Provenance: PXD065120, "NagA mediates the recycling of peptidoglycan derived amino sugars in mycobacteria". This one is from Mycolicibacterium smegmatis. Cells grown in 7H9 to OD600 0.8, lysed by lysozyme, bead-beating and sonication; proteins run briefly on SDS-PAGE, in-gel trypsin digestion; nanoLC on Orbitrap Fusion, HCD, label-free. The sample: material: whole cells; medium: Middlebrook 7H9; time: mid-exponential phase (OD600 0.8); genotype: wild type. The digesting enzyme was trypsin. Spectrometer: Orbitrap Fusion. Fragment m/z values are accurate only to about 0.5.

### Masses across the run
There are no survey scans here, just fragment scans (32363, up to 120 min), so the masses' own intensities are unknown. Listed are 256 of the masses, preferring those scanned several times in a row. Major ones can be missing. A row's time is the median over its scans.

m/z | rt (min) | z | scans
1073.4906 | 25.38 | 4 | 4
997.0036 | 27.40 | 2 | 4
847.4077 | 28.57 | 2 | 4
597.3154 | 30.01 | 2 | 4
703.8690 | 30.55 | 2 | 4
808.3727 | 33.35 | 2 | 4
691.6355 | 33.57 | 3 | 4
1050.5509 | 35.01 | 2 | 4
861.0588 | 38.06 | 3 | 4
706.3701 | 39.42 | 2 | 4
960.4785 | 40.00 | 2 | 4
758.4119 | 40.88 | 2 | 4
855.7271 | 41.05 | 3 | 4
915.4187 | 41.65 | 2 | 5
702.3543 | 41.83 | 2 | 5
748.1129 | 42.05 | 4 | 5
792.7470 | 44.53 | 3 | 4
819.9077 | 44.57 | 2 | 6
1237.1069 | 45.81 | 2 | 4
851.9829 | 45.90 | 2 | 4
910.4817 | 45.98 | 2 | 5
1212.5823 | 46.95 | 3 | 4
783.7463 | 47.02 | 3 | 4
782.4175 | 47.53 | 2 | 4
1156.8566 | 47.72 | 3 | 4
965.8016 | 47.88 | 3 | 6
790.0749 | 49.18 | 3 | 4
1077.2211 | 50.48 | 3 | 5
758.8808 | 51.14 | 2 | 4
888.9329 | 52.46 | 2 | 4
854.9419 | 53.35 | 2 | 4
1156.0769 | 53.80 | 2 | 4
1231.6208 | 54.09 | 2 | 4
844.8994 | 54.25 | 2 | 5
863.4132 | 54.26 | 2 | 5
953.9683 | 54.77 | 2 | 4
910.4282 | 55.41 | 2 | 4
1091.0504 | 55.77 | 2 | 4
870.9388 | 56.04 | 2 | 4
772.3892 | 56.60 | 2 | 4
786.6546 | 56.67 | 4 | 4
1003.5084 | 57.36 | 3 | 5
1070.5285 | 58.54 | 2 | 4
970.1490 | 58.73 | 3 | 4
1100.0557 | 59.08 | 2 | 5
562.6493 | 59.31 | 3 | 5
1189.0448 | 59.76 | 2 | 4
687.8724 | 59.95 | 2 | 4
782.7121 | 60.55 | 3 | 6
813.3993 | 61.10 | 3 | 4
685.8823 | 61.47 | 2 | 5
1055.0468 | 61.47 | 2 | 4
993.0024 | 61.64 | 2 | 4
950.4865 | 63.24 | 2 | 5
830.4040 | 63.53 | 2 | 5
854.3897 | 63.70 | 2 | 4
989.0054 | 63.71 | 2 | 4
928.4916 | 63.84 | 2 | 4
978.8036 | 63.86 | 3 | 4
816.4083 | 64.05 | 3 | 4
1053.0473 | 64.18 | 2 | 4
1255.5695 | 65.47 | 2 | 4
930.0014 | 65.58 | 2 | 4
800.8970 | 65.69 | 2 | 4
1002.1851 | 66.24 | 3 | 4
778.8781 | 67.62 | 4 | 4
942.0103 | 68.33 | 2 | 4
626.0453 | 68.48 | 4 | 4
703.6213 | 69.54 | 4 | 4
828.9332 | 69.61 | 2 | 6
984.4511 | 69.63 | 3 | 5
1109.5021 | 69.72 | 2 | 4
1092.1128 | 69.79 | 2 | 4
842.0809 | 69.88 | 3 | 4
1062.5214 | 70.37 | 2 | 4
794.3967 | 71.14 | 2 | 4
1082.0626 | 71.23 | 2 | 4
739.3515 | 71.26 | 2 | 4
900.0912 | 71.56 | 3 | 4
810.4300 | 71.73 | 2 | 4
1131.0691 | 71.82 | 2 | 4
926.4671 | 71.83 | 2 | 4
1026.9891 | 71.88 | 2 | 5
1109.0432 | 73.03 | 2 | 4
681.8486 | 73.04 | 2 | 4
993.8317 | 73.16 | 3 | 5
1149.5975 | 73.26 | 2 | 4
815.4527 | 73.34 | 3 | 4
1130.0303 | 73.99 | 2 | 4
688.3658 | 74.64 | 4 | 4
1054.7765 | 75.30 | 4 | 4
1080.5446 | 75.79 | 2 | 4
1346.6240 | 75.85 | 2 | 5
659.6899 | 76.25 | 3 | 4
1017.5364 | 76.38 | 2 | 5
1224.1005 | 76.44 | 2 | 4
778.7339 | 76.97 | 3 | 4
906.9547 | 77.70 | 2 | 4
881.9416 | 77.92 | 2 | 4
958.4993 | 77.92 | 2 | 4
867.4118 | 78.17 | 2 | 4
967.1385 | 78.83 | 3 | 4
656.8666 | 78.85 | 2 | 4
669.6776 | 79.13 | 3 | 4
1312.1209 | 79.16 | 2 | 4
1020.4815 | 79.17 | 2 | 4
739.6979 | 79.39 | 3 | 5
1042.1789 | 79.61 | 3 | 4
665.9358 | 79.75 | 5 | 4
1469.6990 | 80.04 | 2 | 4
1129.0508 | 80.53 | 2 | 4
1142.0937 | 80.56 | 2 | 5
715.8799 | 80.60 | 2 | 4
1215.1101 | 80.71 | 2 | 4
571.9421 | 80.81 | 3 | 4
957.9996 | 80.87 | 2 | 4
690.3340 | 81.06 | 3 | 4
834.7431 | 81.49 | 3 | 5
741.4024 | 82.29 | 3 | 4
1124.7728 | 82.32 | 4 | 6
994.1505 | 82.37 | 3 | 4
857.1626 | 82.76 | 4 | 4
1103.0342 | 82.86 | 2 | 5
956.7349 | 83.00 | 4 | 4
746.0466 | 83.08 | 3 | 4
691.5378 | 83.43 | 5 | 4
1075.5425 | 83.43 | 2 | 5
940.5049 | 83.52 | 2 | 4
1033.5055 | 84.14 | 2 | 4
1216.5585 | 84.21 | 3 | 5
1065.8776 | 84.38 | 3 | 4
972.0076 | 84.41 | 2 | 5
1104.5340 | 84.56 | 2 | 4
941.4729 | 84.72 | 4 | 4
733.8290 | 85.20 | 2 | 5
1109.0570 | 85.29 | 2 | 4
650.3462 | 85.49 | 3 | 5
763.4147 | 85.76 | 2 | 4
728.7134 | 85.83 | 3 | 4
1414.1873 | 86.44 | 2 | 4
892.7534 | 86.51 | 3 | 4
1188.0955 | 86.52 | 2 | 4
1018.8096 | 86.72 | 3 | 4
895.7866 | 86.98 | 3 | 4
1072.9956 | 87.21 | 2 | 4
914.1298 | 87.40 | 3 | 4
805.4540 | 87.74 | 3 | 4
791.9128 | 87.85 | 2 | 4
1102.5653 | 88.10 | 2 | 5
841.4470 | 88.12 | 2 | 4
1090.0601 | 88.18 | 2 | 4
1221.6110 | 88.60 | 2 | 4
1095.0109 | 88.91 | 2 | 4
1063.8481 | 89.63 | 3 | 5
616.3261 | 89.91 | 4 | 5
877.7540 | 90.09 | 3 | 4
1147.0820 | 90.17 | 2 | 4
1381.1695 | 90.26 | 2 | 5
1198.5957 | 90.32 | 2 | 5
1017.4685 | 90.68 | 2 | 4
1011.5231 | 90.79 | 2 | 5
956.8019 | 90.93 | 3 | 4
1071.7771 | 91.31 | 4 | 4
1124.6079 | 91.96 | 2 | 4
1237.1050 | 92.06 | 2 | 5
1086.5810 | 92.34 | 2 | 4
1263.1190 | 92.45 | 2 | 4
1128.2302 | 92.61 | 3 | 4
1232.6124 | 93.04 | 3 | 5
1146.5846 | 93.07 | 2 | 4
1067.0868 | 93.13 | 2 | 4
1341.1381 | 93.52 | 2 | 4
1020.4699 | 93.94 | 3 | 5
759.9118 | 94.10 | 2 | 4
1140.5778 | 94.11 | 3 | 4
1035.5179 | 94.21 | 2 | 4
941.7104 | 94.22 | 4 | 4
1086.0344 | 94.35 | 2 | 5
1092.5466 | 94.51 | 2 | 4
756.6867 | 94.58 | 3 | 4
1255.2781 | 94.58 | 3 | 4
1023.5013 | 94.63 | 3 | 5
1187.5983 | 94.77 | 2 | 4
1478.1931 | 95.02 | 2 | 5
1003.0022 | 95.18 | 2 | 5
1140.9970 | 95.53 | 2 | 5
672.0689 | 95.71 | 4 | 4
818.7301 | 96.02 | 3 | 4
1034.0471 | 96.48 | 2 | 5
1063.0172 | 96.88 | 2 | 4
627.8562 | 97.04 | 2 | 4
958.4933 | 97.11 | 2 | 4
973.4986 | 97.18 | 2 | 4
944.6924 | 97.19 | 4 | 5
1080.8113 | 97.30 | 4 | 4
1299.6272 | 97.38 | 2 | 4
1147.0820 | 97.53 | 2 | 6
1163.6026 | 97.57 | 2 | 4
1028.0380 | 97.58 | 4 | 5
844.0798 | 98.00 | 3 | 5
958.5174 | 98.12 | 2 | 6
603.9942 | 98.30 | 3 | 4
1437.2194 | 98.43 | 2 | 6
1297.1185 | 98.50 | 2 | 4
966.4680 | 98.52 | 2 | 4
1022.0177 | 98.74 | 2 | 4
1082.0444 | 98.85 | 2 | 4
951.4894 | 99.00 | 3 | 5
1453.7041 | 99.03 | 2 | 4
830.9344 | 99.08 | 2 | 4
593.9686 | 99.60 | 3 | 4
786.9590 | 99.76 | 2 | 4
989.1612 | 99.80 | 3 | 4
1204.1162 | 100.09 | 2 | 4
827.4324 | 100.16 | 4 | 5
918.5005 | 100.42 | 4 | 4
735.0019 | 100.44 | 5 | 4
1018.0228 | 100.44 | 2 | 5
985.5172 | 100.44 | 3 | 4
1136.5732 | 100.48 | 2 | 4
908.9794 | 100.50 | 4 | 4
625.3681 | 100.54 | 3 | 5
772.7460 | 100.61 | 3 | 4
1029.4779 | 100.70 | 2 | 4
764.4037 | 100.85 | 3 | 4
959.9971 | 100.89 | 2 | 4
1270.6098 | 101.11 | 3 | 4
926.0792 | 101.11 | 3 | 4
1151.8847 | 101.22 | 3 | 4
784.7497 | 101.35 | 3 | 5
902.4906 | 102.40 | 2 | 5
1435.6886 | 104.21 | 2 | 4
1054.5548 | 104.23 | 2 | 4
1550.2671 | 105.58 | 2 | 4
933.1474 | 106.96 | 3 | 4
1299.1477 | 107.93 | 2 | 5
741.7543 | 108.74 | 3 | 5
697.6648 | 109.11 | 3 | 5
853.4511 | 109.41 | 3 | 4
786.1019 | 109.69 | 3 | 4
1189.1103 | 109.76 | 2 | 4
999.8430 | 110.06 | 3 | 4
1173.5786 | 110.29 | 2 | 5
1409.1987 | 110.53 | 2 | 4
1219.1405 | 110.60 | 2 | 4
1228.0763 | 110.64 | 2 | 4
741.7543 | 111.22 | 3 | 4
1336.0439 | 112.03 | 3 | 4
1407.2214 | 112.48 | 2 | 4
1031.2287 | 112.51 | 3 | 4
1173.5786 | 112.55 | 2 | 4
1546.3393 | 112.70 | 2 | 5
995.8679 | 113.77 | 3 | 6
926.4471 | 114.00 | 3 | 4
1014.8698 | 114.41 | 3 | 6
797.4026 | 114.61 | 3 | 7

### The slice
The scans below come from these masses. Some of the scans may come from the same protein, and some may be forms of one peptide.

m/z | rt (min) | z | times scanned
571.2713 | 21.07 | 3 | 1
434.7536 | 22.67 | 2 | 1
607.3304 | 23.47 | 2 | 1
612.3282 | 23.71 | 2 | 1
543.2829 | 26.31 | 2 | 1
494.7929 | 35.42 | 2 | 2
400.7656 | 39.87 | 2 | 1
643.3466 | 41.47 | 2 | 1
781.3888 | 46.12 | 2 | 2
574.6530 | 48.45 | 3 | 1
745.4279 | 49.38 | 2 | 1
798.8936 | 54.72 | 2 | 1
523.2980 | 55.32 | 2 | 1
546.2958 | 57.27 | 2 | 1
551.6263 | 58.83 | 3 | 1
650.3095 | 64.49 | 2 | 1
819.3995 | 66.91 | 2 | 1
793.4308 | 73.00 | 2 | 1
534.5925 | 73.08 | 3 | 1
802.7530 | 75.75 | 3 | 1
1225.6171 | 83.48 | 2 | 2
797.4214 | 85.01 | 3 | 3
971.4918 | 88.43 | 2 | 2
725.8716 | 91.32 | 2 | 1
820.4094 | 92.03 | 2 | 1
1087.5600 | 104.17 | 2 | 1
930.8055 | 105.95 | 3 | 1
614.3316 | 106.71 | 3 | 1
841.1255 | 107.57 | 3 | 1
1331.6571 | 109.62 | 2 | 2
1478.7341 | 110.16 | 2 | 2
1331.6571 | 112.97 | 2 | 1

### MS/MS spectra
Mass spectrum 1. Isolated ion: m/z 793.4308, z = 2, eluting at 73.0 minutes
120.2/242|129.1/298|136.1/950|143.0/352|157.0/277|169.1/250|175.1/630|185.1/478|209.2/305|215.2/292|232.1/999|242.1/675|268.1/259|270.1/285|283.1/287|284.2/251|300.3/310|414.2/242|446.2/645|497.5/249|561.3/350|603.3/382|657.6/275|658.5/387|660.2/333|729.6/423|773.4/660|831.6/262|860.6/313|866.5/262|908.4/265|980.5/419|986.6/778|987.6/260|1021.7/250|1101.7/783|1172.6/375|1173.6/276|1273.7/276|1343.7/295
Peptide: AGLATADGGVLVDASLR
Confidence in the match: 0.99
From: Ferredoxin reductase (MSMEI_3512, I7FET0)
Interpreted peaks:
- 175.1: y1
- 446.2: y4
- 561.3: y5
- 773.4: y7
- 986.6: y10
- 1101.7: y11
- 1172.6: y12
- 1273.7: y13
- 729.6: y15++
- 129.1: b2
- 242.1: b3
- 414.2: b5
- 157.0: y1-H2O
- 270.1: y2-H2O
- 908.4: b11-H2O
- 987.6: y10 isotope
- 1173.6: y12 isotope

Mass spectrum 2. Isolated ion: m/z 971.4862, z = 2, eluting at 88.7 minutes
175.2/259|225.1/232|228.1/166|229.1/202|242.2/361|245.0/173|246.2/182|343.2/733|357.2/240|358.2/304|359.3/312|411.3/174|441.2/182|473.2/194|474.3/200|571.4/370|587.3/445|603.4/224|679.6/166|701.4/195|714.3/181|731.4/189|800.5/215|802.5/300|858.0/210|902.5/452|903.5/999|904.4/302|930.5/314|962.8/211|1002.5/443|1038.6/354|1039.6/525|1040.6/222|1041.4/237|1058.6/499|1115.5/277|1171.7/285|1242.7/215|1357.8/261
Peptide: LQDELDLLVSDNPDVEK
Confidence in the match: 0.98
From: Nuclease (MSMEI_0363, I7G300)
Interpreted peaks:
- 587.3: y5
- 701.4: y6
- 903.5: y8
- 1002.5: y9
- 1115.5: y10
- 242.2: b2
- 357.2: b3
- 714.3: b6
- 1039.6: b9
- 225.1: b2-NH3
- 962.8: parent-H2O++
- 904.4: y8 isotope
- 1040.6: b9 isotope

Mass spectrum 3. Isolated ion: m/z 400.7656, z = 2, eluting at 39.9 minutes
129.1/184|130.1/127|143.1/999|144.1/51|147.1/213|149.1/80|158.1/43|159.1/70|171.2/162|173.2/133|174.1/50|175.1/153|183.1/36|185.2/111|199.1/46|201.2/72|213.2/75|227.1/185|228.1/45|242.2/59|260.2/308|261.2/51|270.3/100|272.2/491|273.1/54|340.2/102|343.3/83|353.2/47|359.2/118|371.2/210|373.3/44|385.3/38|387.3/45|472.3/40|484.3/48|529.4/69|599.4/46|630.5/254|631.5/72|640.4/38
Peptide: AVTGLVLK
Confidence in the match: 0.99
From: Nuclease (MSMEI_0363, I7G300)
Interpreted peaks:
- 147.1: y1
- 260.2: y2
- 359.2: y3
- 472.3: y4
- 529.4: y5
- 630.5: y6
- 171.2: b2
- 272.2: b3
- 129.1: y1-H2O
- 242.2: y2-H2O
- 143.1: a2
- 631.5: y6 isotope

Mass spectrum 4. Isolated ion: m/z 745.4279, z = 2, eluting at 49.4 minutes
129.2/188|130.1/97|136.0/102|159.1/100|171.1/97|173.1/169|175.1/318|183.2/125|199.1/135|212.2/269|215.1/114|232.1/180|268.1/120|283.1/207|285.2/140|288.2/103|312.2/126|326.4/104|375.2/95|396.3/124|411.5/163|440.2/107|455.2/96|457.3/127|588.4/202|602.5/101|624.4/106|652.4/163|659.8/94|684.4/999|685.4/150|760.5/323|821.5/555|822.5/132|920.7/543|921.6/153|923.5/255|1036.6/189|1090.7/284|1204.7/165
Peptide: ATLNGIVHPLVAER
Confidence in the match: 0.99
From: Dephospho-CoA kinase (coaE, A4ZHS9)
Interpreted peaks:
- 175.1: y1
- 375.2: y3
- 684.4: y6
- 821.5: y7
- 411.5: y7++
- 920.7: y8
- 1090.7: y10
- 1204.7: y11
- 173.1: b2
- 457.3: b5
- 268.1: b3-H2O
- 440.2: b5-NH3
- 652.4: b7-NH3
- 685.4: y6 isotope
- 822.5: y7 isotope
- 921.6: y8 isotope

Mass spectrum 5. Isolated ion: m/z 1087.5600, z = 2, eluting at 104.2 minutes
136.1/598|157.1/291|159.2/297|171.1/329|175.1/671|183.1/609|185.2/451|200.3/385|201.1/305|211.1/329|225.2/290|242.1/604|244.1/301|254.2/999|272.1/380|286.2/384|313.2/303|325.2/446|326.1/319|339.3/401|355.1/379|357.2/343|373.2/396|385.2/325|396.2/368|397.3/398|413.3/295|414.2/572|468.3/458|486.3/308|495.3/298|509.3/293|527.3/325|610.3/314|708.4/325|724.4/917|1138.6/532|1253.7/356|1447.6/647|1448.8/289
Peptide: VTALQLTPPDTAEEFWSLR
Confidence in the match: 0.90
From: Nuclease (MSMEI_0363, I7G300)
Interpreted peaks:
- 175.1: y1
- 708.4: y5
- 1138.6: y9
- 1253.7: y10
- 1447.6: y12
- 724.4: y12++
- 272.1: b3
- 385.2: b4
- 157.1: y1-H2O
- 183.1: b2-H2O
- 254.2: b3-H2O
- 495.3: b5-H2O
- 244.1: a3
- 159.2: immonium W
- 1448.8: y12 isotope

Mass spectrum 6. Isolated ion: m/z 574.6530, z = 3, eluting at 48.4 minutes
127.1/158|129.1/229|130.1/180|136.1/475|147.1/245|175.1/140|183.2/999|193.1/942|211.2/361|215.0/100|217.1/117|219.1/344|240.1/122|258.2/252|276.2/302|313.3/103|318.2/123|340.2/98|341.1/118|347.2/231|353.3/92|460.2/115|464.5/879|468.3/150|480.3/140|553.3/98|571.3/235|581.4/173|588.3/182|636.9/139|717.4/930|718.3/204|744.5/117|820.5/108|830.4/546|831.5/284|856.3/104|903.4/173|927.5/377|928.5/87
Peptide: RLPIPGADASGVHYLR
Confidence in the match: 0.99
From: Ferredoxin reductase (MSMEI_3512, I7FET0)
Interpreted peaks:
- 175.1: y1
- 588.3: y4
- 744.5: y6
- 340.2: y9+++
- 480.3: b4
- 353.3: b7++
- 820.5: b8
- 571.3: y4-NH3
- 129.1: a1
- 136.1: immonium Y

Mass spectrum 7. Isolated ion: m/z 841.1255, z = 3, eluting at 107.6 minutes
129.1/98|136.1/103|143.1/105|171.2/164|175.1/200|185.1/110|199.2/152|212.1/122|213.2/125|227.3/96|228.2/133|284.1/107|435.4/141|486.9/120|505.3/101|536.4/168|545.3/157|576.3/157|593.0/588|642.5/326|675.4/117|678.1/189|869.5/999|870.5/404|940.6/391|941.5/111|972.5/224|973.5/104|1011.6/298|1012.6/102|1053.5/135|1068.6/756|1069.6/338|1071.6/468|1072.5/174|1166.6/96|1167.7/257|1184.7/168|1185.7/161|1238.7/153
Peptide: LGDGSTIAADAVLVAVGAAPNIGLAER
Confidence in the match: 0.90
From: Ferredoxin reductase (MSMEI_3512, I7FET0)
Interpreted peaks:
- 175.1: y1
- 545.3: y5
- 869.5: y8
- 435.4: y8++
- 940.6: y9
- 1011.6: y10
- 1068.6: y11
- 1167.7: y12
- 1238.7: y13
- 171.2: b2
- 972.5: b11
- 486.9: b11++
- 1071.6: b12
- 536.4: b12++
- 1184.7: b13
- 593.0: b13++
- 642.5: b14++
- 678.1: b15++
- 1053.5: b12-H2O
- 1166.6: b13-H2O
- 143.1: a2
- 870.5: y8 isotope
- 941.5: y9 isotope
- 973.5: b11 isotope
- 1012.6: y10 isotope
- 1069.6: y11 isotope
- 1072.5: b12 isotope

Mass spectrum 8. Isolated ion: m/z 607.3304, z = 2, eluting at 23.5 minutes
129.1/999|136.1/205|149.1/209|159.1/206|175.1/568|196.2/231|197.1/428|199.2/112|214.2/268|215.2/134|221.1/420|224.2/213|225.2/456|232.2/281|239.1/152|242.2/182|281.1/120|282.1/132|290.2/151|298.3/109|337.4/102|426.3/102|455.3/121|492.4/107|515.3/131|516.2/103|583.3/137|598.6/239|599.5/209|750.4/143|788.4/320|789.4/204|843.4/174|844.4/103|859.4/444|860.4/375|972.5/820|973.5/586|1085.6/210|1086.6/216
Peptide: KLLAGNTPEDR
Confidence in the match: 0.99
From: Nuclease (MSMEI_0363, I7G300)
Interpreted peaks:
- 175.1: y1
- 290.2: y2
- 516.2: y4
- 788.4: y7
- 859.4: y8
- 972.5: y9
- 1085.6: y10
- 242.2: b2
- 426.3: b4
- 224.2: b2-H2O
- 225.2: b2-NH3
- 337.4: b3-H2O
- 214.2: a2
- 598.6: parent-H2O++
- 789.4: y7 isotope
- 973.5: y9 isotope

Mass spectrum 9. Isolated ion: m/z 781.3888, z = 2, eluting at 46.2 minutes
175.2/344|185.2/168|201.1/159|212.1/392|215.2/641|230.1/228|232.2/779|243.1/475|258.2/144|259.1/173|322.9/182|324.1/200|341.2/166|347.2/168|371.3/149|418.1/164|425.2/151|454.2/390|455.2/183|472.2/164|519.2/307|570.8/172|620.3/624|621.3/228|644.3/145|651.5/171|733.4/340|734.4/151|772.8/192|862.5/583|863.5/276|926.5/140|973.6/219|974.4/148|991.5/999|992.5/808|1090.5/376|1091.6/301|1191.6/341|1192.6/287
Peptide: LEQTVEEITTADGR
Confidence in the match: 0.99
From: Ferredoxin reductase (MSMEI_3512, I7FET0)
Interpreted peaks:
- 175.2: y1
- 232.2: y2
- 347.2: y3
- 418.1: y4
- 519.2: y5
- 620.3: y6
- 733.4: y7
- 862.5: y8
- 991.5: y9
- 1090.5: y10
- 1191.6: y11
- 243.1: b2
- 371.3: b3
- 472.2: b4
- 973.6: y9-H2O
- 651.5: y12-H2O++
- 454.2: b4-H2O
- 215.2: a2
- 621.3: y6 isotope
- 734.4: y7 isotope
- 863.5: y8 isotope
- 1091.6: y10 isotope
- 1192.6: y11 isotope

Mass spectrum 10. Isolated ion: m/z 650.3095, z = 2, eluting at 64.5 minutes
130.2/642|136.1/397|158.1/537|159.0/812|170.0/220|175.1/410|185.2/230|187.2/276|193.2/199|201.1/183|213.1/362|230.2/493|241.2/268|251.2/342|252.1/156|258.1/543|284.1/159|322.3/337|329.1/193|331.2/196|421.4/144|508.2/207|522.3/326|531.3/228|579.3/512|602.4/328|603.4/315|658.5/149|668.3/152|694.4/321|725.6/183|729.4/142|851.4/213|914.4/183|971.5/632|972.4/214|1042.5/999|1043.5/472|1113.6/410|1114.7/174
Peptide: WAAGGYDASVFR
Confidence in the match: 0.99
From: Nuclease (MSMEI_0363, I7G300)
Interpreted peaks:
- 175.1: y1
- 322.3: y2
- 421.4: y3
- 508.2: y4
- 579.3: y5
- 694.4: y6
- 914.4: y8
- 971.5: y9
- 1042.5: y10
- 1113.6: y11
- 258.1: b2
- 329.1: b3
- 158.1: y1-NH3
- 241.2: b2-NH3
- 230.2: a2
- 136.1: immonium Y
- 972.4: y9 isotope
- 1043.5: y10 isotope
- 1114.7: y11 isotope

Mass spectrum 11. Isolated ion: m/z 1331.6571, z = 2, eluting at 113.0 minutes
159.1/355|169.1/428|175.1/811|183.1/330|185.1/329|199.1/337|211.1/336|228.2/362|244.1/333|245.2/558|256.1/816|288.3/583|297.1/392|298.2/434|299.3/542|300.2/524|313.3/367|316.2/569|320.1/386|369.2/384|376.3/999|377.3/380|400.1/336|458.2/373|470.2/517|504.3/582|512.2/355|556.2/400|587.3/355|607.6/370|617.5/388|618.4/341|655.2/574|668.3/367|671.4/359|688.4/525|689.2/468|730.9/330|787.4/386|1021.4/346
Peptide: VSLVSFGDETAMFEQYTDILQLR
Confidence in the match: 0.60
From: Nuclease (MSMEI_0363, I7G300), if the peptide is right
Interpreted peaks:
- 175.1: y1
- 288.3: y2
- 1021.4: y8
- 169.1: b2-H2O
- 787.4: b8-H2O
- 159.1: a2

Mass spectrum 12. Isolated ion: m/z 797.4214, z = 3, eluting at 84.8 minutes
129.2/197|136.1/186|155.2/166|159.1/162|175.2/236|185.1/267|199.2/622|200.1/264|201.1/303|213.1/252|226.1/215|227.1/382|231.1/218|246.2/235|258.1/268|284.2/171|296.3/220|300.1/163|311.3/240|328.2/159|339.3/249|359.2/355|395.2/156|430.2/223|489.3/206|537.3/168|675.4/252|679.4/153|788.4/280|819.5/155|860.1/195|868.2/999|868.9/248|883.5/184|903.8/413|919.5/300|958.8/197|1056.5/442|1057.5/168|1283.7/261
Peptide: LITEQAPGAILNLHMIADNEAR
Confidence in the match: 0.99
From: Nuclease (MSMEI_0363, I7G300)
Interpreted peaks:
- 175.2: y1
- 246.2: y2
- 489.3: y4
- 675.4: y6
- 788.4: y7
- 919.5: y8
- 1056.5: y9
- 1283.7: y11
- 819.5: y15++
- 868.2: y16++
- 903.8: y17++
- 227.1: b2
- 328.2: b3
- 311.3: b3-NH3
- 199.2: a2
- 1057.5: y9 isotope

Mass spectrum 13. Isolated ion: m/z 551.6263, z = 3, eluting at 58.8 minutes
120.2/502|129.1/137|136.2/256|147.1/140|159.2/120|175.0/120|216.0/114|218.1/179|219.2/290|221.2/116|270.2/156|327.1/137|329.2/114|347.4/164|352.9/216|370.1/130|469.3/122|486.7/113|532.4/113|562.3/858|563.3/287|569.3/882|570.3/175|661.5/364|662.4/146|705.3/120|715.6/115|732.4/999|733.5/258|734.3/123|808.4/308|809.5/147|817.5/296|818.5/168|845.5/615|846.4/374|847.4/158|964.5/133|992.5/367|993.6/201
Peptide: LRPSDYIFVGGTEAK
Confidence in the match: 0.99
From: Nuclease (MSMEI_0363, I7G300)
Interpreted peaks:
- 147.1: y1
- 218.1: y2
- 562.3: y6
- 661.5: y7
- 808.4: y8
- 270.2: b2
- 569.3: b5
- 732.4: b6
- 845.5: b7
- 992.5: b8
- 129.1: y1-H2O
- 329.2: y3-H2O
- 120.2: immonium F
- 136.2: immonium Y
- 563.3: y6 isotope
- 570.3: b5 isotope
- 662.4: y7 isotope
- 733.5: b6 isotope
- 809.5: y8 isotope
- 846.4: b7 isotope
- 993.6: b8 isotope

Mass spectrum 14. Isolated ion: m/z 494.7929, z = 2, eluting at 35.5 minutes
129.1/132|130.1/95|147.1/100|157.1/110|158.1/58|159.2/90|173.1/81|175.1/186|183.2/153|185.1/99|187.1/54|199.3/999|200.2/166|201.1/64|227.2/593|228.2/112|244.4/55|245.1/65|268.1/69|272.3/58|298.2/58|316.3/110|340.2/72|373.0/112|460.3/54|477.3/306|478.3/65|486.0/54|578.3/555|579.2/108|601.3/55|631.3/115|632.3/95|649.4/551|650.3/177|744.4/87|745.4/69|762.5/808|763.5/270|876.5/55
Peptide: LLLATGSASR
Confidence in the match: 0.99
From: Ferredoxin reductase (MSMEI_3512, I7FET0)
Interpreted peaks:
- 175.1: y1
- 477.3: y5
- 578.3: y6
- 649.4: y7
- 762.5: y8
- 227.2: b2
- 340.2: b3
- 157.1: y1-H2O
- 245.1: y2-NH3
- 460.3: y5-NH3
- 631.3: y7-H2O
- 744.4: y8-H2O
- 373.0: y8-H2O++
- 199.3: a2
- 316.3: y7-H2O++ or y3-NH3
- 486.0: parent-H2O++
- 478.3: y5 isotope
- 579.2: y6 isotope
- 650.3: y7 isotope
- 763.5: y8 isotope

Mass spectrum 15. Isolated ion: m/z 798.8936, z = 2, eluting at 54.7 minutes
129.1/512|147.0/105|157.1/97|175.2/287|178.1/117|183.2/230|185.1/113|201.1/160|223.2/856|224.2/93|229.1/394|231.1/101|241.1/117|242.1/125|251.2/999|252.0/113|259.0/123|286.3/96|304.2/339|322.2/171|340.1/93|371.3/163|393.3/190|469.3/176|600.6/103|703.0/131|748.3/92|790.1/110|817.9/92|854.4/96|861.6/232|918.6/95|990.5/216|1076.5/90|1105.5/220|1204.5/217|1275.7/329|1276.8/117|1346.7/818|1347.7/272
Peptide: HLAAVDELNEMAQR
Confidence in the match: 0.99
From: Nuclease (MSMEI_0363, I7G300)
Interpreted peaks:
- 175.2: y1
- 748.3: y6
- 861.6: y7
- 990.5: y8
- 1105.5: y9
- 1204.5: y10
- 1275.7: y11
- 1346.7: y12
- 251.2: b2
- 322.2: b3
- 393.3: b4
- 157.1: y1-H2O
- 286.3: y2-NH3
- 304.2: b3-H2O
- 223.2: a2
- 790.1: parent-H2O++
- 1276.8: y11 isotope
- 1347.7: y12 isotope

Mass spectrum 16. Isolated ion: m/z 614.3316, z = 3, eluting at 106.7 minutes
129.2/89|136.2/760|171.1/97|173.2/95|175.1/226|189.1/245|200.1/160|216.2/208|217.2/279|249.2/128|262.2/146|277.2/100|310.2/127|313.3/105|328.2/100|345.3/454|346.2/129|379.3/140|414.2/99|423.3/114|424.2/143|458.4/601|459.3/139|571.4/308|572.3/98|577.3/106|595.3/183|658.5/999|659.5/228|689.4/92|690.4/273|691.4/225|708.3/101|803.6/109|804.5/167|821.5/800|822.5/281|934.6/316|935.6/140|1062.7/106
Peptide: SESQYLAQLYSIIGIR
Confidence in the match: 0.99
From: Nuclease (MSMEI_0363, I7G300)
Interpreted peaks:
- 175.1: y1
- 345.3: y3
- 173.2: y3++
- 458.4: y4
- 571.4: y5
- 658.5: y6
- 821.5: y7
- 934.6: y8
- 1062.7: y9
- 217.2: b2
- 595.3: b5
- 708.3: b6
- 328.2: y3-NH3
- 803.6: y7-H2O
- 414.2: b4-H2O
- 577.3: b5-H2O
- 690.4: b6-H2O
- 189.1: a2
- 136.2: immonium Y
- 459.3: y4 isotope
- 572.3: y5 isotope
- 659.5: y6 isotope
- 822.5: y7 isotope
- 935.6: y8 isotope

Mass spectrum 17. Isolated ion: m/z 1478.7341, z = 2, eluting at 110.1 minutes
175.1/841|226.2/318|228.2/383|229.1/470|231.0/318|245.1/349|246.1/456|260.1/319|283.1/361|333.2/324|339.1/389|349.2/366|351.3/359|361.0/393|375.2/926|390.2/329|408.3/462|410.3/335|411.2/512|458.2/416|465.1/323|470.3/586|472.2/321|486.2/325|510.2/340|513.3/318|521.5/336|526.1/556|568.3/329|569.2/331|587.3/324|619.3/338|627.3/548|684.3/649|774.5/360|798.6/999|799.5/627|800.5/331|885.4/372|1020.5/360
Peptide: EFMLDEPASLAGVDEALEQINPLVEAR
Confidence in the match: 0.90
From: Nuclease (MSMEI_0363, I7G300)
Interpreted peaks:
- 175.1: y1
- 246.1: y2
- 375.2: y3
- 587.3: y5
- 684.3: y6
- 798.6: y7
- 408.3: b3
- 1020.5: b9
- 228.2: y2-H2O
- 390.2: b3-H2O
- 799.5: y7 isotope

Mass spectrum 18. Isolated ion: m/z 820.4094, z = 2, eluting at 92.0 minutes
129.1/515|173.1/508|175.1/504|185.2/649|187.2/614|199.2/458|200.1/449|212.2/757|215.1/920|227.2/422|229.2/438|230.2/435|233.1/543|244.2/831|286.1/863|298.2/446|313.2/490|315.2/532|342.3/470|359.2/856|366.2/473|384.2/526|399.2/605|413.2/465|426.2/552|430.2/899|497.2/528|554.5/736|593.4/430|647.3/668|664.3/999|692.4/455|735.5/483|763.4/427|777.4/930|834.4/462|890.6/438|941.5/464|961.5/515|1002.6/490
Peptide: TLDEFTVAAPAWYR
Confidence in the match: 0.90
From: Ferredoxin reductase (MSMEI_3512, I7FET0)
Interpreted peaks:
- 175.1: y1
- 692.4: y5
- 763.4: y6
- 834.4: y7
- 215.1: b2
- 187.2: a2

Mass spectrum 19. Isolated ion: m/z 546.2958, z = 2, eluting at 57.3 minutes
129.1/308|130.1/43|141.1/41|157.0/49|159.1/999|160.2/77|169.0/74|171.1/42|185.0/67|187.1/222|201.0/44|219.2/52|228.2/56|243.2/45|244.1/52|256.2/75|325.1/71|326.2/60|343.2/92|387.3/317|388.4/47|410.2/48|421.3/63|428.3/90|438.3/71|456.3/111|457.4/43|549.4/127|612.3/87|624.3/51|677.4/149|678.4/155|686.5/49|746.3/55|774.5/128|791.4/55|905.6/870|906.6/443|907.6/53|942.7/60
Peptide: SVGGLEQFVR
Confidence in the match: 0.99
From: Nuclease (MSMEI_0363, I7G300)
Interpreted peaks:
- 421.3: y3
- 549.4: y4
- 678.4: y5
- 791.4: y6
- 905.6: y8
- 187.1: b2
- 244.1: b3
- 256.2: y2-H2O
- 387.3: y6-H2O++
- 169.0: b2-H2O
- 159.1: a2
- 906.6: y8 isotope

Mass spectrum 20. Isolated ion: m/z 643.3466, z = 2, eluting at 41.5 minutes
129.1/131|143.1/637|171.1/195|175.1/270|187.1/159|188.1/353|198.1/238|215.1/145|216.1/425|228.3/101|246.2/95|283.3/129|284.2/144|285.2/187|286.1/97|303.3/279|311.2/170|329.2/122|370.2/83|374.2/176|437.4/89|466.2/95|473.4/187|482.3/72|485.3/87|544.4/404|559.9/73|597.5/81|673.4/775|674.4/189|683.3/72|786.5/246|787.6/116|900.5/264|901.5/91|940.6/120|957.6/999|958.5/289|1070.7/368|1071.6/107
Peptide: NTLGNIEAVQAR
Confidence in the match: 0.99
From: Nuclease (MSMEI_0363, I7G300)
Interpreted peaks:
- 175.1: y1
- 246.2: y2
- 374.2: y3
- 473.4: y4
- 544.4: y5
- 673.4: y6
- 786.5: y7
- 900.5: y8
- 957.6: y9
- 1070.7: y10
- 216.1: b2
- 329.2: b3
- 228.3: y2-H2O
- 940.6: y9-NH3
- 198.1: b2-H2O
- 311.2: b3-H2O
- 482.3: b5-H2O
- 188.1: a2
- 674.4: y6 isotope
- 787.6: y7 isotope
- 901.5: y8 isotope
- 958.5: y9 isotope
- 1071.6: y10 isotope

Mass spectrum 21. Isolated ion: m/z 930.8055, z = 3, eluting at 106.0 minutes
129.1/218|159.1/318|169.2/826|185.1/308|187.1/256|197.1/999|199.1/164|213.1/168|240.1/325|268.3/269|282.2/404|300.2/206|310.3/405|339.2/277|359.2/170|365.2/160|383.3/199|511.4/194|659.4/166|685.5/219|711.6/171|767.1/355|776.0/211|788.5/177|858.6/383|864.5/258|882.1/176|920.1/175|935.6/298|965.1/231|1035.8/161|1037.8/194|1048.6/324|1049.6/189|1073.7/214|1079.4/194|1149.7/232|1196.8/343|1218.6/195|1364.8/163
Peptide: VSLVSFGDETAMFEQYTDILQLRK
Confidence in the match: 0.90
From: Nuclease (MSMEI_0363, I7G300)
Interpreted peaks:
- 1149.7: y9
- 1079.4: y18++
- 1196.8: y20++
- 187.1: b2
- 300.2: b3
- 129.1: y1-H2O
- 920.1: y15-H2O++
- 169.2: b2-H2O
- 282.2: b3-H2O
- 159.1: a2

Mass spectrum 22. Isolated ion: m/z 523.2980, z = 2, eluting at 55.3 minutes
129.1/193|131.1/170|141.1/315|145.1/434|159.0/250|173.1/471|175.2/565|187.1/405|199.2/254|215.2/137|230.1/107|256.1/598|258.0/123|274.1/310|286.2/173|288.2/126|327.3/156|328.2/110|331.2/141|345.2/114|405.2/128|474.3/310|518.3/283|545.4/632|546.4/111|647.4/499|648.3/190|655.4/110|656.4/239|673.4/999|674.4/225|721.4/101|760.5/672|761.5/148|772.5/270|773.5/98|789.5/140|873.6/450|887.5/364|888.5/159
Peptide: TALLELTER
Confidence in the match: 0.99
From: Nuclease (MSMEI_0363, I7G300)
Interpreted peaks:
- 175.2: y1
- 405.2: y3
- 518.3: y4
- 647.4: y5
- 760.5: y6
- 873.6: y7
- 173.1: b2
- 286.2: b3
- 145.1: a2
- 648.3: y5 isotope
- 761.5: y6 isotope

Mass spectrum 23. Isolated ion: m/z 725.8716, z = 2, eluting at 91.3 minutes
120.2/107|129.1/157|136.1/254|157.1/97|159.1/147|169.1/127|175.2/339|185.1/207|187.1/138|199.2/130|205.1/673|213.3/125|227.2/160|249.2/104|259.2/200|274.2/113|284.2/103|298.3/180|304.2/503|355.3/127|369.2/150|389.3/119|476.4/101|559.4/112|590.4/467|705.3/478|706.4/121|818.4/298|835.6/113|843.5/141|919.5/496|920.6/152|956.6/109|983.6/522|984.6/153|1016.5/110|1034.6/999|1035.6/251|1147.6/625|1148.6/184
Peptide: FGVIDTIDNAMVR
Confidence in the match: 0.99
From: Nuclease (MSMEI_0363, I7G300)
Interpreted peaks:
- 175.2: y1
- 274.2: y2
- 476.4: y4
- 590.4: y5
- 705.3: y6
- 818.4: y7
- 919.5: y8
- 1034.6: y9
- 1147.6: y10
- 205.1: b2
- 304.2: b3
- 157.1: y1-H2O
- 1016.5: y9-H2O
- 187.1: b2-H2O
- 843.5: b8-H2O
- 389.3: a4
- 706.4: y6 isotope
- 920.6: y8 isotope
- 1035.6: y9 isotope
- 1148.6: y10 isotope

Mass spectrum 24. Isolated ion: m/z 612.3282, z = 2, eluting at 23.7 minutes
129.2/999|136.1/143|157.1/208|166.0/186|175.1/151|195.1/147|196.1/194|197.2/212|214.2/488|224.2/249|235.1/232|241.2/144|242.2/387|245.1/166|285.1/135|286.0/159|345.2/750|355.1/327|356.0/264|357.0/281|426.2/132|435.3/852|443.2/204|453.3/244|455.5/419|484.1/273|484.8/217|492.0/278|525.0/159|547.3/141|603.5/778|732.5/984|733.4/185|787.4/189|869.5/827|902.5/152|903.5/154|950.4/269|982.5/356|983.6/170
Peptide: QIIHGQSDIGR
Confidence in the match: 0.99
From: Probable adenylyltransferase/sulfurtransferase MoeZ (MSMEG_1937, A0QTR5)
Interpreted peaks:
- 175.1: y1
- 345.2: y3
- 547.3: y5
- 732.5: y7
- 869.5: y8
- 435.3: y8++
- 982.5: y9
- 242.2: b2
- 355.1: b3
- 157.1: y1-H2O
- 443.2: y4-NH3
- 224.2: b2-H2O
- 214.2: a2
- 492.0: y9++ or b4
- 603.5: parent-H2O++
- 733.4: y7 isotope
- 983.6: y9 isotope

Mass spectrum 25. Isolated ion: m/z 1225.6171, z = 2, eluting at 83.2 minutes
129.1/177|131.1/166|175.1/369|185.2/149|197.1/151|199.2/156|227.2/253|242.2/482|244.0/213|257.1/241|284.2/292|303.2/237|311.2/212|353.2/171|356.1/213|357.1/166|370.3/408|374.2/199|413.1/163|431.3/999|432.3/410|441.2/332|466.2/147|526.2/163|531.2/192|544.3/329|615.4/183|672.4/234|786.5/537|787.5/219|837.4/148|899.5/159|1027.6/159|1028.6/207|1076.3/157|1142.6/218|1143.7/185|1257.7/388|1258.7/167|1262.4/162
Peptide: LQQAGPEIENLDDQINQLGAQR
Confidence in the match: 0.99
From: Nuclease (MSMEI_0363, I7G300)
Interpreted peaks:
- 175.1: y1
- 303.2: y2
- 374.2: y3
- 431.3: y4
- 544.3: y5
- 672.4: y6
- 786.5: y7
- 899.5: y8
- 1027.6: y9
- 1142.6: y10
- 1257.7: y11
- 242.2: b2
- 370.3: b3
- 441.2: b4
- 837.4: b8
- 526.2: y5-H2O
- 353.2: b3-NH3
- 787.5: y7 isotope
- 1143.7: y10 isotope
- 1258.7: y11 isotope

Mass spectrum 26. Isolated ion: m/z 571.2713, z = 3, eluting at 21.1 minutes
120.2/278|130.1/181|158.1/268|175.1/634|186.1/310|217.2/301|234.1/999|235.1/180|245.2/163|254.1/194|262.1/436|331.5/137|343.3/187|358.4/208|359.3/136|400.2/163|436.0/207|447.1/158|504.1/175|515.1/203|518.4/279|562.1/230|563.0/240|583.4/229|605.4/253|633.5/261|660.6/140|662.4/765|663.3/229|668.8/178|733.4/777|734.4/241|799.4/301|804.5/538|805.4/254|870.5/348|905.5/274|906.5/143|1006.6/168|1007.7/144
Peptide: NFNASGDTTAAGSGTGKR
Confidence in the match: 0.99
From: Nuclease (MSMEI_0363, I7G300)
Interpreted peaks:
- 175.1: y1
- 518.4: y5
- 605.4: y6
- 662.4: y7
- 733.4: y8
- 804.5: y9
- 905.5: y10
- 1006.6: y11
- 504.1: y11++
- 633.5: y14++
- 668.8: y15++
- 799.4: y17++
- 262.1: b2
- 447.1: b4
- 158.1: y1-NH3
- 343.3: y3-NH3
- 245.2: b2-NH3
- 234.1: a2
- 120.2: immonium F
- 663.3: y7 isotope
- 734.4: y8 isotope
- 805.4: y9 isotope
- 906.5: y10 isotope

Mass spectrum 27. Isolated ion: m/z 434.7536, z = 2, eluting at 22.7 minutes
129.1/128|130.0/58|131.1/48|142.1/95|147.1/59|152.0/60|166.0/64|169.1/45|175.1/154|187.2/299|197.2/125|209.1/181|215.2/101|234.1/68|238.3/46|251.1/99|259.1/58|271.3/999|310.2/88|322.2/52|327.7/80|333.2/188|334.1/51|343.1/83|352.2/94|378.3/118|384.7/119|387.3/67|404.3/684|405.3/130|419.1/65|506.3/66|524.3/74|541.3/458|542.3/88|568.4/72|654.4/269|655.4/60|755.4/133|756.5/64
Peptide: LTLHAGTR
Confidence in the match: 0.99
From: Nuclease (MSMEI_0363, I7G300)
Interpreted peaks:
- 175.1: y1
- 333.2: y3
- 404.3: y4
- 541.3: y5
- 271.3: y5++
- 654.4: y6
- 327.7: y6++
- 755.4: y7
- 378.3: y7++
- 215.2: b2
- 259.1: y2-NH3
- 524.3: y5-NH3
- 197.2: b2-H2O
- 310.2: b3-H2O
- 187.2: a2
- 405.3: y4 isotope
- 542.3: y5 isotope
- 655.4: y6 isotope
- 756.5: y7 isotope

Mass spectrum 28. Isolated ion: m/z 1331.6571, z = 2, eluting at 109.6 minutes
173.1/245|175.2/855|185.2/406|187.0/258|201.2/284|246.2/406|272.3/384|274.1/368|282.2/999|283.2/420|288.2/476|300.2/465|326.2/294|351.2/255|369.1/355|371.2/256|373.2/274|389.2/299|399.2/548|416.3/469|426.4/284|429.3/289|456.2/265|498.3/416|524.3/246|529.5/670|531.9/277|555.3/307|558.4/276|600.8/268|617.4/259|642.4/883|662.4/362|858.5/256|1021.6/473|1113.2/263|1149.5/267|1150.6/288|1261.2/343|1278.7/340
Compared with scan 21, this peptide measures about 128.10 Da lighter. Shared peaks include that scan's b2 and b3. Moved by the same mass: scan 21's y9 to 1021.6 (y8 here).
Peptide: VSLVSFGDETAMFEQYTDILQLR
Confidence in the match: 0.99
From: Nuclease (MSMEI_0363, I7G300)
Interpreted peaks:
- 175.2: y1
- 288.2: y2
- 416.3: y3
- 529.5: y4
- 642.4: y5
- 858.5: y7
- 1021.6: y8
- 1149.5: y9
- 1278.7: y10
- 187.0: b2
- 300.2: b3
- 399.2: b4
- 282.2: b3-H2O
- 272.3: a3
- 371.2: a4
- 662.4: a7

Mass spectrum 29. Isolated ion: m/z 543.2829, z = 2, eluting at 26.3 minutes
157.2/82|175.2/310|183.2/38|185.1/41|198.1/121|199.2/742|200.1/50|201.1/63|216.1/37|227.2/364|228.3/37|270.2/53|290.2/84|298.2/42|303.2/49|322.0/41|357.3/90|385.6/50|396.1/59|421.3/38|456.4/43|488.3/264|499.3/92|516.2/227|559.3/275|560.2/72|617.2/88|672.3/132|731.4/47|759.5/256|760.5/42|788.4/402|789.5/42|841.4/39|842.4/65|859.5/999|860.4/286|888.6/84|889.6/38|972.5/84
Against scan 8, this peptide measures about 128.10 Da lighter. Shared peaks include that scan's y1, y2, y4, y7, y8 and y9. Shifted by that mass: that scan's b4 to 298.2 (b3 here).
Peptide: LLAGNTPEDR
Confidence in the match: 0.99
From: Nuclease (MSMEI_0363, I7G300)
Interpreted peaks:
- 175.2: y1
- 290.2: y2
- 516.2: y4
- 617.2: y5
- 731.4: y6
- 788.4: y7
- 859.5: y8
- 972.5: y9
- 227.2: b2
- 298.2: b3
- 157.2: y1-H2O
- 499.3: y4-NH3
- 357.3: y6-H2O++
- 841.4: y8-H2O
- 842.4: y8-NH3
- 421.3: y8-H2O++
- 199.2: a2
- 270.2: a3
- 789.5: y7 isotope
- 860.4: y8 isotope

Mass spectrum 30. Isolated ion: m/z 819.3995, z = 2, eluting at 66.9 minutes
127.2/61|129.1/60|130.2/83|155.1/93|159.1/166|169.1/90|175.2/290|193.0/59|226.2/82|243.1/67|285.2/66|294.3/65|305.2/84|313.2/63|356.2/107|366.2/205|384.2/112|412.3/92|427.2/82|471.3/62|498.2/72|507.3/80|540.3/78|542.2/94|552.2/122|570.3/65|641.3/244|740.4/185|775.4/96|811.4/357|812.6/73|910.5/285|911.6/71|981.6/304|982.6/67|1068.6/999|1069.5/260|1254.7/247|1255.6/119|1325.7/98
Peptide: GTGPAWSAVAVTYSDR
Confidence in the match: 0.99
From: Nuclease (MSMEI_0363, I7G300)
Interpreted peaks:
- 175.2: y1
- 540.3: y4
- 641.3: y5
- 740.4: y6
- 811.4: y7
- 910.5: y8
- 981.6: y9
- 1068.6: y10
- 1254.7: y11
- 1325.7: y12
- 313.2: b4
- 384.2: b5
- 570.3: b6
- 366.2: b5-H2O
- 552.2: b6-H2O
- 285.2: a4
- 356.2: a5
- 542.2: a6
- 812.6: y7 isotope
- 911.6: y8 isotope
- 982.6: y9 isotope
- 1069.5: y10 isotope
- 1255.6: y11 isotope

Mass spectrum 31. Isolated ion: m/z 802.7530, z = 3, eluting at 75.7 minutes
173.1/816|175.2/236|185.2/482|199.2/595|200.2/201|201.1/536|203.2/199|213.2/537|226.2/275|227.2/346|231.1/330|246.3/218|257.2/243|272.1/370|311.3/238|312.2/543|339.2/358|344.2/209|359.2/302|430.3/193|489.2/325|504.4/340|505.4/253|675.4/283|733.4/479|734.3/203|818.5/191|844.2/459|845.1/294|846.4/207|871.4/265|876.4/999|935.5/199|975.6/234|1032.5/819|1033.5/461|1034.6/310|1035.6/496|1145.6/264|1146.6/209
Compared with scan 12, this peptide measures about 15.99 Da heavier. Shared peaks include scan 12's b2, y1, y2, y4 and y6. Shifted by that mass, divided by the ion's charge: scan 12's y8 to 935.5, y16++ to 876.4.
Peptide: LITEQAPGAILNLHM(+15.99)IADNEAR
Confidence in the match: 0.90
From: Nuclease (MSMEI_0363, I7G300)
Interpreted peaks:
- 175.2: y1
- 246.3: y2
- 489.2: y4
- 675.4: y6
- 935.5: y8
- 876.4: y16++
- 975.6: y18++
- 227.2: b2
- 818.5: y15-H2O++
- 199.2: a2

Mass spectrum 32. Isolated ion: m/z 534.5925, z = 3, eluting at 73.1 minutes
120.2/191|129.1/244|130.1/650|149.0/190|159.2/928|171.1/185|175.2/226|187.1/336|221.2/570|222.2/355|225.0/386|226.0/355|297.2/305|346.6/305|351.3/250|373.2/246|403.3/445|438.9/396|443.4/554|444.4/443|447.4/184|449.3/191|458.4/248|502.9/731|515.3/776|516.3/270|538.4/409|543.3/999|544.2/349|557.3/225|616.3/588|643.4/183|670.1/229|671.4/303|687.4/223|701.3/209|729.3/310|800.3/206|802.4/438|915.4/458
Peptide: RAWEWADATGWRP
Confidence in the match: 0.99
From: Dephospho-CoA kinase (coaE, A4ZHS9)
Interpreted peaks:
- 515.3: y4
- 616.3: y5
- 687.4: y6
- 802.4: y7
- 543.3: b4
- 729.3: b5
- 800.3: b6
- 915.4: b7
- 449.3: b7-H2O++
- 129.1: a1
- 701.3: a5
- 458.4: b7++ or y3
- 159.2: immonium W
- 516.3: y4 isotope

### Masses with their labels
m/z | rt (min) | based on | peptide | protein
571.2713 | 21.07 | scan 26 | NFNASGDTTAAGSGTGKR | Nuclease (I7G300)
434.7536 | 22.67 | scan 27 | LTLHAGTR | Nuclease (I7G300)
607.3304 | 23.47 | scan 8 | KLLAGNTPEDR | Nuclease (I7G300)
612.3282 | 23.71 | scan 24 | QIIHGQSDIGR | Probable adenylyltransferase/sulfurtransferase MoeZ (A0QTR5)
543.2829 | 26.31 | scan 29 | LLAGNTPEDR | Nuclease (I7G300)
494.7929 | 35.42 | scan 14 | LLLATGSASR | Ferredoxin reductase (I7FET0)
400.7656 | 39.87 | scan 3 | AVTGLVLK | Nuclease (I7G300)
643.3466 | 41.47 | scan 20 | NTLGNIEAVQAR | Nuclease (I7G300)
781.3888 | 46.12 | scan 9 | LEQTVEEITTADGR | Ferredoxin reductase (I7FET0)
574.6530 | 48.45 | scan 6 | RLPIPGADASGVHYLR | Ferredoxin reductase (I7FET0)
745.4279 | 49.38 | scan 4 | ATLNGIVHPLVAER | coaE
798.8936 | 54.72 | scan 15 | HLAAVDELNEMAQR | Nuclease (I7G300)
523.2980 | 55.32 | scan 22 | TALLELTER | Nuclease (I7G300)
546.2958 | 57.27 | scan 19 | SVGGLEQFVR | Nuclease (I7G300)
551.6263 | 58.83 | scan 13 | LRPSDYIFVGGTEAK | Nuclease (I7G300)
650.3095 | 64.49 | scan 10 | WAAGGYDASVFR | Nuclease (I7G300)
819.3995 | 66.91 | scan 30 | GTGPAWSAVAVTYSDR | Nuclease (I7G300)
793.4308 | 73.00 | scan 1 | AGLATADGGVLVDASLR | Ferredoxin reductase (I7FET0)
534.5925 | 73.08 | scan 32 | RAWEWADATGWRP | coaE
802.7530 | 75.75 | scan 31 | LITEQAPGAILNLHM(+15.99)IADNEAR | Nuclease (I7G300)
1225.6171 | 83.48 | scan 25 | LQQAGPEIENLDDQINQLGAQR | Nuclease (I7G300)
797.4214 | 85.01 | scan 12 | LITEQAPGAILNLHMIADNEAR | Nuclease (I7G300)
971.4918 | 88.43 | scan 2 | LQDELDLLVSDNPDVEK | Nuclease (I7G300)
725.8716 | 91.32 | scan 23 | FGVIDTIDNAMVR | Nuclease (I7G300)
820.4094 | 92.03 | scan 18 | TLDEFTVAAPAWYR | Ferredoxin reductase (I7FET0)
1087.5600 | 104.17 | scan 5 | VTALQLTPPDTAEEFWSLR | Nuclease (I7G300)
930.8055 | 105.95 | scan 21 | VSLVSFGDETAMFEQYTDILQLRK | Nuclease (I7G300)
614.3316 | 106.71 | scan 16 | SESQYLAQLYSIIGIR | Nuclease (I7G300)
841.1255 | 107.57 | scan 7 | LGDGSTIAADAVLVAVGAAPNIGLAER | Ferredoxin reductase (I7FET0)
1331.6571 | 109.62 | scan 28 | VSLVSFGDETAMFEQYTDILQLR | Nuclease (I7G300)
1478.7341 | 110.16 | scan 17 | EFMLDEPASLAGVDEALEQINPLVEAR | Nuclease (I7G300)
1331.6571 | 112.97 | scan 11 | VSLVSFGDETAMFEQYTDILQLR (uncertain) | Nuclease (I7G300), if the peptide is right

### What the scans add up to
- Scans 1, 6, 7, 9, 14 and 18: 6 peptides of Ferredoxin reductase (MSMEI_3512, I7FET0). These scans cover residues 58-71, 106-131, 207-220 and 226-269 of its 409 residues.
- Scans 2, 3, 5, 8, 10, 12, 13, 15, 16, 17, 19, 20, 21, 22, 23, 25, 26, 27, 28, 29, 30 and 31: 21 peptides of Nuclease (MSMEI_0363, I7G300). These scans cover residues 63-80, 106-121, 125-132, 162-173, 182-197, 214-250, 261-272, 280-292, 300-321, 377-395, 606-620, 684-700, 734-742, 852-873, 897-918 and 923-956 of its 1118 residues. Scan 11 may belong here too.
- Scans 4 and 32: 2 peptides of Dephospho-CoA kinase (coaE, A4ZHS9). These scans cover residues 81-94 and 363-375 of its 375 residues.